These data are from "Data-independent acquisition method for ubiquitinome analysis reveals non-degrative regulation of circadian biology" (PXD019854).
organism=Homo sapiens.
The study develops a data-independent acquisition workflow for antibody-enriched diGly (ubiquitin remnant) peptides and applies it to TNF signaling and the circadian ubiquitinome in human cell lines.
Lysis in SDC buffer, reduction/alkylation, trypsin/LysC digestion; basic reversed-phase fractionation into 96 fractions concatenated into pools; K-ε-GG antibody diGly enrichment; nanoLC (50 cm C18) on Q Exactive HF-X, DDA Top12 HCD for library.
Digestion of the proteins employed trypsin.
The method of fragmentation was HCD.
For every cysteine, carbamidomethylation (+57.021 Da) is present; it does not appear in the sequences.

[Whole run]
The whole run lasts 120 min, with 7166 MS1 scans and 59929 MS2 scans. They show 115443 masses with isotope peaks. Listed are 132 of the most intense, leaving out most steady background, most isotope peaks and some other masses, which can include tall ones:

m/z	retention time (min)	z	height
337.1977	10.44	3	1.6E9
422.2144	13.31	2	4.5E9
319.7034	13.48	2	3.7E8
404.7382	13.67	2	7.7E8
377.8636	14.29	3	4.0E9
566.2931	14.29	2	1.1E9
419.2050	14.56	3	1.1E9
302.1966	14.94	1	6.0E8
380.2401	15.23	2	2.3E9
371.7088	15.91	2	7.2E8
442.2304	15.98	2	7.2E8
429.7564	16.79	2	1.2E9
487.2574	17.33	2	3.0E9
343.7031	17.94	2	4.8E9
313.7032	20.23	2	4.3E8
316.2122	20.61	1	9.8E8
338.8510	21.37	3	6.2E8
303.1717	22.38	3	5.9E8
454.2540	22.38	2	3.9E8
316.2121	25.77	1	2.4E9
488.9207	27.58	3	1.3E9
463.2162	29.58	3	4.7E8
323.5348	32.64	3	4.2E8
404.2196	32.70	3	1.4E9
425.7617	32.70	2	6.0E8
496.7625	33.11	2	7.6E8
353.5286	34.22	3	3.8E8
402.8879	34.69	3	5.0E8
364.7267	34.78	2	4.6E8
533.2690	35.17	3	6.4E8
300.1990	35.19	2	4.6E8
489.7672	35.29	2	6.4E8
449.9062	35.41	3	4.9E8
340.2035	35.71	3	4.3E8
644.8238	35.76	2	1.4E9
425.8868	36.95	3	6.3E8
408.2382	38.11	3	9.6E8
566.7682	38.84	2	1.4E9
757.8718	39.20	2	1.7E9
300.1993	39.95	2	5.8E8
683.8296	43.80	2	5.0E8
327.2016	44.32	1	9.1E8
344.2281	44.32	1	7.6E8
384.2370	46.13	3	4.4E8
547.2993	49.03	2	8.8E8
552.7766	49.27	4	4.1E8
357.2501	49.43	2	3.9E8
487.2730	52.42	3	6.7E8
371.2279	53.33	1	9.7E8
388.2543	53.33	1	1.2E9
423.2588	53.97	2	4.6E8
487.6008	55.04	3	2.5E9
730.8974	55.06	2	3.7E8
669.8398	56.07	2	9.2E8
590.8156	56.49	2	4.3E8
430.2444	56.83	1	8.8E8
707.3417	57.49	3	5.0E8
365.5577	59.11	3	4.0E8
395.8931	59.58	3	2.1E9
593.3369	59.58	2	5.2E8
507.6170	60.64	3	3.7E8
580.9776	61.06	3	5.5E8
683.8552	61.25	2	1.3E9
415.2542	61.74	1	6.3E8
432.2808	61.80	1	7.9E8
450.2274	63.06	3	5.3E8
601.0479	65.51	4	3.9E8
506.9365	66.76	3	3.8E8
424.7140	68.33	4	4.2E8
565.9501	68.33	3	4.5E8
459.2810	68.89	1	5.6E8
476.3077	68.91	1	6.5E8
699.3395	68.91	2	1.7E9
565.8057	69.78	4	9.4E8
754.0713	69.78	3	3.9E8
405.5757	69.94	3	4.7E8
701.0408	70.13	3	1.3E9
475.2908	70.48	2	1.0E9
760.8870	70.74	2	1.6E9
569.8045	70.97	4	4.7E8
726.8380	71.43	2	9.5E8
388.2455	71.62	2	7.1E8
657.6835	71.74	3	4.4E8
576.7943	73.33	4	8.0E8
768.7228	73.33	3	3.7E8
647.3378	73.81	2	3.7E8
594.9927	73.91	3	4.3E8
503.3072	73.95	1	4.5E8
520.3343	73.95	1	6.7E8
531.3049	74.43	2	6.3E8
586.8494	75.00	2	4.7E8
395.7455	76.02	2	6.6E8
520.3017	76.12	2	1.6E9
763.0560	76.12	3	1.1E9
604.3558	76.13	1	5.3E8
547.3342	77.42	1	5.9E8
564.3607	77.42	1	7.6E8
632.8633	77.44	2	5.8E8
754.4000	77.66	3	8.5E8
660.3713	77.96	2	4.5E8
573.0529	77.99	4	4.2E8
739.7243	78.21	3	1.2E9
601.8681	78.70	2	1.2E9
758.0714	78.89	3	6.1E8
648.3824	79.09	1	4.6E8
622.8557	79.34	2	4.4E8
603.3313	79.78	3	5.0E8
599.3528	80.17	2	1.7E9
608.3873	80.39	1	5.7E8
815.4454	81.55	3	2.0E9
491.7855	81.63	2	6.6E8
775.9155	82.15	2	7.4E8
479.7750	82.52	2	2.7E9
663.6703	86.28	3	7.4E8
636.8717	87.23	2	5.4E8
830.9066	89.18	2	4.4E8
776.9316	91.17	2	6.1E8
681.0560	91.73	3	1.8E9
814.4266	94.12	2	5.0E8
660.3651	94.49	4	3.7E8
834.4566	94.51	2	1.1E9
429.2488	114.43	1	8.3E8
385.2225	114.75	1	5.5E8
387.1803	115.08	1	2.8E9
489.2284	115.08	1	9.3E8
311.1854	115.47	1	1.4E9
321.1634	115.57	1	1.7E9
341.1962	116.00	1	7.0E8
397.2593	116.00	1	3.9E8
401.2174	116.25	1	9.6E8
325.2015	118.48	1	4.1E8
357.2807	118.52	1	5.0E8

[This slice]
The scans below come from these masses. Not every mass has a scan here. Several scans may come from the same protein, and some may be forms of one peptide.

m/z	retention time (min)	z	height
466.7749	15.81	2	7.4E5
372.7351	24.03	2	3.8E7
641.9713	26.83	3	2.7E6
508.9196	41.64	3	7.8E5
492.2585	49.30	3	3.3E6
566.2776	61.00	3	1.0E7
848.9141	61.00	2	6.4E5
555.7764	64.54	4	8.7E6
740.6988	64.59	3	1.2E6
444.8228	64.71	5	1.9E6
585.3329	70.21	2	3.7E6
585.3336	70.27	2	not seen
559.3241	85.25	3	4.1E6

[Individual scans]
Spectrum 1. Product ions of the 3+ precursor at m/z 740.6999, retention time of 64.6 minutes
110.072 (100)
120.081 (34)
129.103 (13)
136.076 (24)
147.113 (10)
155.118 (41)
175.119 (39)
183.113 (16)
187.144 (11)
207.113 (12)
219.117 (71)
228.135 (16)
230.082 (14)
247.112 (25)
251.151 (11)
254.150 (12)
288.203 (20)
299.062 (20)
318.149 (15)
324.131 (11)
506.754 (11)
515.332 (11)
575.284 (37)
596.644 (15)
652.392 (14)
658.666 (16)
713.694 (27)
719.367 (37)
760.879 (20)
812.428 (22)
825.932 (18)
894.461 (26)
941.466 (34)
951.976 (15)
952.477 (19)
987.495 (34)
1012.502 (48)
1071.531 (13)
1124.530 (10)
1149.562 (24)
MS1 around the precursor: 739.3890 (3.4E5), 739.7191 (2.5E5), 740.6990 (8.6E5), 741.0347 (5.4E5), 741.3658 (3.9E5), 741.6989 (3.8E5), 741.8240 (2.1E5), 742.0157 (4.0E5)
Ranking: {"M(+15.99)VADHLQFLHAECHNIIR": "99%"}
Peaks accounted for: 175.119 -> y1 +R; 288.203 -> y2 +I; 515.332 -> y4 +NI; 652.392 -> y5 +H; 812.428 -> y6 +C; 941.466 -> y7 +E; 1012.502 -> y8 +A; 506.754 -> y8++; 1149.562 -> y9 +H; 575.284 -> y9++; 825.932 -> y13++; 894.461 -> y14++ +H; 951.976 -> y15++ +D; 987.495 -> y16++ +A; 658.666 -> y16+++; 247.112 -> b2 +M(+15.99)V; 318.149 -> b3 +A; 1071.531 -> b9; 760.879 -> y12-NH3++; 183.113 -> b2-CH4SO; 254.150 -> b3-CH4SO; 219.117 -> a2; 719.367 -> precursor-CH4SO+++; 228.135 -> int(NI); 251.151 -> int(HL); 324.131 -> int(ADH); 110.072 -> imm(H); 120.081 -> imm(F); 952.477 -> y15++ M+1

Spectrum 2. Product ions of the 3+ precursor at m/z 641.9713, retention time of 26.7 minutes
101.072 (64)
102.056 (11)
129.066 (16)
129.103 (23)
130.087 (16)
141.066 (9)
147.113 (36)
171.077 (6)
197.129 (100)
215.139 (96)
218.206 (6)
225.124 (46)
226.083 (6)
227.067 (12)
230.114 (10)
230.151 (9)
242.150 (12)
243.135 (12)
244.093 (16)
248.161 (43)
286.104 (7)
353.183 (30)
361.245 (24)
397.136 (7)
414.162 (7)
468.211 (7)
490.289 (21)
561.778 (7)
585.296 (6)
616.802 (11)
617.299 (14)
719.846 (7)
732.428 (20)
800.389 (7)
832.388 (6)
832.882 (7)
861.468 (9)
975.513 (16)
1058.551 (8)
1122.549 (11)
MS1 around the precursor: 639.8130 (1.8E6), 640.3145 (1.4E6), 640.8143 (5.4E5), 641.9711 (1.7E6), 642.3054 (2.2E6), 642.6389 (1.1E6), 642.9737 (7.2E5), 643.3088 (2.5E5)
Ranking: {"ELQDSTQM(+15.99)NEK(+114.04)ELTK": "99%"}
Peaks accounted for: 147.113 -> y1 +K; 248.161 -> y2 +T; 361.245 -> y3 +L; 490.289 -> y4 +E; 732.428 -> y5 +K(+114.04); 861.468 -> y6 +E; 975.513 -> y7 +N; 1122.549 -> y8 +M(+15.99); 561.778 -> y8++; 719.846 -> y11++ +STQ; 243.135 -> b2 +EL; 129.103 -> y1-H2O; 130.087 -> y1-NH3; 230.151 -> y2-H2O; 1058.551 -> y8-CH4SO; 616.802 -> y9-H2O++; 617.299 -> y9-NH3++; 832.388 -> y13-H2O++; 832.882 -> y13-NH3++; 225.124 -> b2-H2O; 353.183 -> b3-H2O; 468.211 -> b4-H2O; 102.056 -> a1; 215.139 -> a2; 230.114 -> int(TQ); 242.150 -> int(LQ); 244.093 -> int(QD); 101.072 -> imm(Q)

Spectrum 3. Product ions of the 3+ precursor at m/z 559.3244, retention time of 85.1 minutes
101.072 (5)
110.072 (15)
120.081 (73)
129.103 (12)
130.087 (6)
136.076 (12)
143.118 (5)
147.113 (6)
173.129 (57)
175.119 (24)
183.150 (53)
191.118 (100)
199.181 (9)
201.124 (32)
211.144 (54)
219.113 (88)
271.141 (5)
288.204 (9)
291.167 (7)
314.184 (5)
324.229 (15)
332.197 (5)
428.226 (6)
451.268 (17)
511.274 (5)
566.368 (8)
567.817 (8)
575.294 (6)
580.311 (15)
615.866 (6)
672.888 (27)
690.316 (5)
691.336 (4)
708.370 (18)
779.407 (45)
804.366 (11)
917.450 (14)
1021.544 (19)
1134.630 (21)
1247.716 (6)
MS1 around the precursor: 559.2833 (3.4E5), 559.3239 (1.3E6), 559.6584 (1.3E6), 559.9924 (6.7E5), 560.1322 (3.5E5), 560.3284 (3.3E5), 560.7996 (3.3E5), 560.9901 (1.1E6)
Ranking: {"AFLPLLK(+114.04)AQEYIR": "99%"}
Peaks accounted for: 175.119 -> y1 +R; 288.204 -> y2 +I; 451.268 -> y3 +Y; 580.311 -> y4 +E; 708.370 -> y5 +Q; 779.407 -> y6 +A; 1021.544 -> y7 +K(+114.04); 511.274 -> y7++; 1134.630 -> y8 +L; 567.817 -> y8++; 1247.716 -> y9 +L; 672.888 -> y10++ +P; 219.113 -> b2 +AF; 332.197 -> b3 +L; 691.336 -> y5-NH3; 314.184 -> b3-H2O; 191.118 -> a2; 183.150 -> int(LP-CO); 211.144 -> int(LP); 324.229 -> int(LPL); 566.368 -> int(PLLK(+114.04)); 101.072 -> imm(Q); 120.081 -> imm(F); 136.076 -> imm(Y)

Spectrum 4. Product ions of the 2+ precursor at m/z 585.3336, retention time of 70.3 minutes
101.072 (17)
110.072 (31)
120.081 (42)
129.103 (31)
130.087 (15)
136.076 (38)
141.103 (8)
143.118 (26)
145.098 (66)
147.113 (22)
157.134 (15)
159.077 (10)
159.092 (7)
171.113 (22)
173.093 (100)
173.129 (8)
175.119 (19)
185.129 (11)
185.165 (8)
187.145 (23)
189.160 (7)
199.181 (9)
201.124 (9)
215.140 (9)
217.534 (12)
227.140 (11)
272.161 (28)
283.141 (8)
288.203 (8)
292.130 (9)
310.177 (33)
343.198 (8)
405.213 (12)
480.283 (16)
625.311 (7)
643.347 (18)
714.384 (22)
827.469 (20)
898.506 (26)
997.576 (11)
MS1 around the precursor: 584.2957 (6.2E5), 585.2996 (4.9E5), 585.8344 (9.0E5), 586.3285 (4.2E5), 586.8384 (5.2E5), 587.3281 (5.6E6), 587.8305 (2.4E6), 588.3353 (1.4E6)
Ranking: {"TAVALAYGIYK": "99%"}
Peaks accounted for: 147.113 -> y1 +K; 310.177 -> y2 +Y; 480.283 -> y4 +GI; 643.347 -> y5 +Y; 714.384 -> y6 +A; 827.469 -> y7 +L; 898.506 -> y8 +A; 997.576 -> y9 +V; 173.093 -> b2 +TA; 272.161 -> b3 +V; 343.198 -> b4 +A; 129.103 -> y1-H2O; 130.087 -> y1-NH3; 145.098 -> a2; 143.118 -> int(AV-CO); 157.134 -> int(AL-CO); 171.113 -> int(AV); 185.129 -> int(AL); 292.130 -> int(AYG); 405.213 -> int(LAYG); 136.076 -> imm(Y)

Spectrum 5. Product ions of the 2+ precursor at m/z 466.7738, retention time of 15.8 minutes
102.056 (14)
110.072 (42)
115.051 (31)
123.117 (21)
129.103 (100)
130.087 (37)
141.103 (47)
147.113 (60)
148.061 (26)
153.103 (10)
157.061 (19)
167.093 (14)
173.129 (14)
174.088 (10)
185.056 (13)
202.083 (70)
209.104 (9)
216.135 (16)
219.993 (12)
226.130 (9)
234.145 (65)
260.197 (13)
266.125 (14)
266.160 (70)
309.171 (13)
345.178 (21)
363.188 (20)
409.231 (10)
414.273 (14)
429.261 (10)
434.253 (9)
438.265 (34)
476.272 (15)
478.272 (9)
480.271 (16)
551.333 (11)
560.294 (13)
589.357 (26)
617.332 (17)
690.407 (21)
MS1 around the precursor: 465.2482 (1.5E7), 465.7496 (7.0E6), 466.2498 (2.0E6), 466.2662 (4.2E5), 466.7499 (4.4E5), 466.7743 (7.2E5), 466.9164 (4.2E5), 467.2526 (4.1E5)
Ranking: {"K(+114.04)TLIESK": "99%"}
Peaks accounted for: 147.113 -> y1 +K; 234.145 -> y2 +S; 363.188 -> y3 +E; 476.272 -> y4 +I; 589.357 -> y5 +L; 690.407 -> y6 +T; 129.103 -> y1-H2O; 130.087 -> y1-NH3; 216.135 -> y2-H2O; 345.178 -> y3-H2O; 102.056 -> imm(E)

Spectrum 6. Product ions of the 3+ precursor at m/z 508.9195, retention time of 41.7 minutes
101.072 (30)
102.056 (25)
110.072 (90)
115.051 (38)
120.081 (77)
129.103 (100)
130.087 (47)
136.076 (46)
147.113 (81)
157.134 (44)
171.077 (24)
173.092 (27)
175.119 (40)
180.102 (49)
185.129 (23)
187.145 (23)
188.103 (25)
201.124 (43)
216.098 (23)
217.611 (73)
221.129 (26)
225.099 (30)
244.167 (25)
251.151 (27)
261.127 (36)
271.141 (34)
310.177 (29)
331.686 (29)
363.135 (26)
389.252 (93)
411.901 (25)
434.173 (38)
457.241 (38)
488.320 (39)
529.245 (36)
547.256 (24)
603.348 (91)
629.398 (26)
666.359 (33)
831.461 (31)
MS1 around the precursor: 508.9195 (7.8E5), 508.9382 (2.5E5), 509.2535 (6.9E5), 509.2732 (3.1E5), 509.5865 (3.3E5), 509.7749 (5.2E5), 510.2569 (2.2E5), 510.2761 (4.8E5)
Ranking: {"NTM(+15.99)ALM(+15.99)DLDVK(+114.04)K": "99%"}
Peaks accounted for: 147.113 -> y1 +K; 389.252 -> y2 +K(+114.04); 488.320 -> y3 +V; 603.348 -> y4 +D; 831.461 -> y6 +DL; 216.098 -> b2 +NT; 363.135 -> b3 +M(+15.99); 434.173 -> b4 +A; 547.256 -> b5 +L; 129.103 -> y1-H2O; 130.087 -> y1-NH3; 529.245 -> b5-H2O; 188.103 -> a2; 457.241 -> int(DVK(+114.04))

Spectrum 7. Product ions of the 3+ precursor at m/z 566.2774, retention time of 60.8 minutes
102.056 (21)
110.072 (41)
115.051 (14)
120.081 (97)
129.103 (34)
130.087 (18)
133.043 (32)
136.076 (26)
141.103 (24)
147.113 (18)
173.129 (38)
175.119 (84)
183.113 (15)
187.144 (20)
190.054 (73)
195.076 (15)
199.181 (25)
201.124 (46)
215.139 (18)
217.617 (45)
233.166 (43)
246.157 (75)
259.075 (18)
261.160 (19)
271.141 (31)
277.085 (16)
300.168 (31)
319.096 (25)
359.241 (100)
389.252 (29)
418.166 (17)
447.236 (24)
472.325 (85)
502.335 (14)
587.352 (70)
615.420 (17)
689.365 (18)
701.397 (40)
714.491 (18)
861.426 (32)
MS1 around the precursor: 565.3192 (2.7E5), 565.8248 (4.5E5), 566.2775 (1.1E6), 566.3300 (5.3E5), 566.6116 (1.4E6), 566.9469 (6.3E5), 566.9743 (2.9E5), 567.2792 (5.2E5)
Ranking: {"GK(+114.04)FLEM(+15.99)CNDLLAR": "99%"}
Peaks accounted for: 175.119 -> y1 +R; 246.157 -> y2 +A; 359.241 -> y3 +L; 472.325 -> y4 +L; 587.352 -> y5 +D; 701.397 -> y6 +N; 861.426 -> y7 +C; 300.168 -> b2 +GK(+114.04); 447.236 -> b3 +F; 689.365 -> b5 +LE; 233.166 -> int(FL-CO); 259.075 -> int(EM(+15.99)-H2O); 261.160 -> int(FL); 277.085 -> int(EM(+15.99)); 102.056 -> imm(E); 120.081 -> imm(F); 133.043 -> imm(C(cam))

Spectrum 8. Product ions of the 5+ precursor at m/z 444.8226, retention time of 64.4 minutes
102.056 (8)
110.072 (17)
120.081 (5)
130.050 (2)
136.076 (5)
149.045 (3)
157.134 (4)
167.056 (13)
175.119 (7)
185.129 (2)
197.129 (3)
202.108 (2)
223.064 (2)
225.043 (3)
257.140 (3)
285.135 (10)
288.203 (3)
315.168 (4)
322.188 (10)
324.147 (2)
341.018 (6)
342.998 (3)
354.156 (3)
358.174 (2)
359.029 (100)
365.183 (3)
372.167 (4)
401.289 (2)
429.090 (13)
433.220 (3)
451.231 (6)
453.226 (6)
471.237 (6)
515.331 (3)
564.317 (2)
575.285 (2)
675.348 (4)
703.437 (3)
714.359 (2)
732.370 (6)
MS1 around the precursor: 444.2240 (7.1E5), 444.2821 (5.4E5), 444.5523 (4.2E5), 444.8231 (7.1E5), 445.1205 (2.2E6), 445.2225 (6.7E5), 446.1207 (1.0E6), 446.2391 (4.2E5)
Same neutral mass as scan 1, in a different charge state and at about the same time. Shared peaks include that scan's y1, y2, y4 and y9++.
Ranking: {"M(+15.99)VADHLQFLHAECHNIIR": "90%"}
Peaks accounted for: 175.119 -> y1 +R; 288.203 -> y2 +I; 401.289 -> y3 +I; 515.331 -> y4 +N; 471.237 -> y7++ +ECH; 575.285 -> y9++ +HA; 102.056 -> imm(E); 110.072 -> imm(H); 120.081 -> imm(F)

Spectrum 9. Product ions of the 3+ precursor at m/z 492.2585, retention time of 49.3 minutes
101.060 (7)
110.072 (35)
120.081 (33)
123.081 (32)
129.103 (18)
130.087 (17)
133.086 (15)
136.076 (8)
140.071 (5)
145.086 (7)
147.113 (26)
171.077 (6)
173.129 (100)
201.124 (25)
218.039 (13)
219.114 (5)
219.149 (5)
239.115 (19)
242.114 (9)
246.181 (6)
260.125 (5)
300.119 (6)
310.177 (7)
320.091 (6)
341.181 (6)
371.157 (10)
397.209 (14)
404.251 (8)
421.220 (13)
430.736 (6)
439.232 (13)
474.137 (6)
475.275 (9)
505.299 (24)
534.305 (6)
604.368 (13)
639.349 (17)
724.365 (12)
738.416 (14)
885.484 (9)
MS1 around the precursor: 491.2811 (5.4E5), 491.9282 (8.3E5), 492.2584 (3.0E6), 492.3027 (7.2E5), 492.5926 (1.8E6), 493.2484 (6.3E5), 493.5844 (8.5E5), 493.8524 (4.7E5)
Ranking: {"HTLSIGDM(+15.99)VTGTVK": "99%"}
Peaks accounted for: 147.113 -> y1 +K; 246.181 -> y2 +V; 404.251 -> y4 +GT; 505.299 -> y5 +T; 604.368 -> y6 +V; 239.115 -> b2 +HT; 439.232 -> b4 +LS; 724.365 -> b7 +IGD; 129.103 -> y1-H2O; 130.087 -> y1-NH3; 421.220 -> b4-H2O; 534.305 -> b5-H2O; 242.114 -> int(TGT-H2O); 260.125 -> int(TGT); 320.091 -> int(GDM(+15.99)); 110.072 -> imm(H)

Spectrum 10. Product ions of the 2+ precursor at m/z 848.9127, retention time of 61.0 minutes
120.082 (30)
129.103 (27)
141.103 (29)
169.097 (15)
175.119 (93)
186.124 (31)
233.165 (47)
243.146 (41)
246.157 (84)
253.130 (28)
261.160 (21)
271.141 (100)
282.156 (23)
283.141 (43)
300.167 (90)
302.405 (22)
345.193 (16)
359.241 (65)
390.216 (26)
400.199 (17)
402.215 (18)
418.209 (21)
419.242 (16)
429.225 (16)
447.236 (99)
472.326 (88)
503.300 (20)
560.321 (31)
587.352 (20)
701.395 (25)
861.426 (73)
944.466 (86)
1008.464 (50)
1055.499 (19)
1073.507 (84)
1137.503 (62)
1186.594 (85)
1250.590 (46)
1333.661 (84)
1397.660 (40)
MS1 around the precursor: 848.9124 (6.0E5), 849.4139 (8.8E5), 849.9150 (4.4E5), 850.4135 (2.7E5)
Same neutral mass as scan 7, at another charge and at about the same time. Recurring here: that scan's b3, y1, y2, y3, y4, y5, y6 and y7.
Ranking: {"GK(+114.04)FLEM(+15.99)CNDLLAR": "99%"}
Peaks accounted for: 175.119 -> y1 +R; 246.157 -> y2 +A; 359.241 -> y3 +L; 472.326 -> y4 +L; 587.352 -> y5 +D; 701.395 -> y6 +N; 861.426 -> y7 +C; 1008.464 -> y8 +M(+15.99); 1137.503 -> y9 +E; 1250.590 -> y10 +L; 1397.660 -> y11 +F; 300.167 -> b2 +GK(+114.04); 447.236 -> b3 +F; 560.321 -> b4 +L; 944.466 -> y8-CH4SO; 1073.507 -> y9-CH4SO; 1186.594 -> y10-CH4SO; 1333.661 -> y11-CH4SO; 282.156 -> b2-H2O; 283.141 -> b2-NH3; 429.225 -> b3-H2O; 419.242 -> a3; 233.165 -> int(FL-CO); 261.160 -> int(FL); 390.216 -> int(K(+114.04)F); 503.300 -> int(K(+114.04)FL); 120.082 -> imm(F)

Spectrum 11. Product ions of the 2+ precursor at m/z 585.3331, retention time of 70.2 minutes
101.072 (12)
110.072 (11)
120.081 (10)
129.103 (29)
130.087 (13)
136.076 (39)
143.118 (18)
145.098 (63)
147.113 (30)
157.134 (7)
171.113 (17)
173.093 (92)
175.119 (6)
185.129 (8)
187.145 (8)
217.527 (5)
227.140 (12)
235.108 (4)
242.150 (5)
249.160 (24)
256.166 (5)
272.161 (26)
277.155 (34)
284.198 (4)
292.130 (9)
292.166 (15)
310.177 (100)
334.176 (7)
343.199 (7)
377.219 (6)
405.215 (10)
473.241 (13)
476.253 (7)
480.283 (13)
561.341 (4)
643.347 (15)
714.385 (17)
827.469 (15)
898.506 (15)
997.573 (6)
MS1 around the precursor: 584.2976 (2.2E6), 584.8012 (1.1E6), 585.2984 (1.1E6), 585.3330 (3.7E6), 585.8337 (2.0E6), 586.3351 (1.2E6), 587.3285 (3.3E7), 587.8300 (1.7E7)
Same precursor as scan 4 and at about the same time. Recurring here: scan 4's y1, y2, y4, y5, y6, y7, y8 and y9.
Ranking: {"TAVALAYGIYK": "99%"}
Peaks accounted for: 147.113 -> y1 +K; 310.177 -> y2 +Y; 480.283 -> y4 +GI; 643.347 -> y5 +Y; 714.385 -> y6 +A; 827.469 -> y7 +L; 898.506 -> y8 +A; 997.573 -> y9 +V; 173.093 -> b2 +TA; 272.161 -> b3 +V; 343.199 -> b4 +A; 129.103 -> y1-H2O; 130.087 -> y1-NH3; 292.166 -> y2-H2O; 145.098 -> a2; 143.118 -> int(AV-CO); 157.134 -> int(AL-CO); 171.113 -> int(AV); 185.129 -> int(AL); 235.108 -> int(AY); 242.150 -> int(AVA); 249.160 -> int(IY-CO); 256.166 -> int(ALA); 277.155 -> int(IY); 284.198 -> int(VAL); 292.130 -> int(AYG); 334.176 -> int(YGI); 405.215 -> int(LAYG); 136.076 -> imm(Y)

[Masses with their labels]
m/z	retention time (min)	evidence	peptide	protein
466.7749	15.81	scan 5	K(+114.04)TLIESK	PDCD11
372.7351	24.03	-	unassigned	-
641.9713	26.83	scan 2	ELQDSTQM(+15.99)NEK(+114.04)ELTK	CUL2
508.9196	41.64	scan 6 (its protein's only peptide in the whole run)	NTM(+15.99)ALM(+15.99)DLDVK(+114.04)K	PARP3 (rests on one peptide)
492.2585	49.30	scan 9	HTLSIGDM(+15.99)VTGTVK	PDCD11
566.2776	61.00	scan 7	GK(+114.04)FLEM(+15.99)CNDLLAR	HSPA4
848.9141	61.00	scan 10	GK(+114.04)FLEM(+15.99)CNDLLAR	HSPA4
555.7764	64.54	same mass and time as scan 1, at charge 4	M(+15.99)VADHLQFLHAECHNIIR	CUL2
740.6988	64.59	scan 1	M(+15.99)VADHLQFLHAECHNIIR	CUL2
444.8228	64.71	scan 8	M(+15.99)VADHLQFLHAECHNIIR	CUL2
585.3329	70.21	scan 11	TAVALAYGIYK	HSPA4 (or a close relative)
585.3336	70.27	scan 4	TAVALAYGIYK	HSPA4 (or a close relative)
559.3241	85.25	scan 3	AFLPLLK(+114.04)AQEYIR	PDCD11

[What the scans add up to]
- Scans 1, 2 and 8: 2 peptides of Cullin-2 (CUL2, Q13617). These scans cover residues 270-287 and 598-612 of its 745 residues.
- Scans 3, 5 and 9: 3 peptides of Protein RRP5 homolog (PDCD11, Q14690). These scans cover residues 213-225, 523-529 and 1031-1044 of its 1871 residues.
- Scans 4, 7, 10 and 11: 2 peptides of Heat shock 70 kDa protein 4 (HSPA4, P34932). These scans cover residues 175-185 and 304-316 of its 840 residues. 1 of the peptides could also come from a close relative.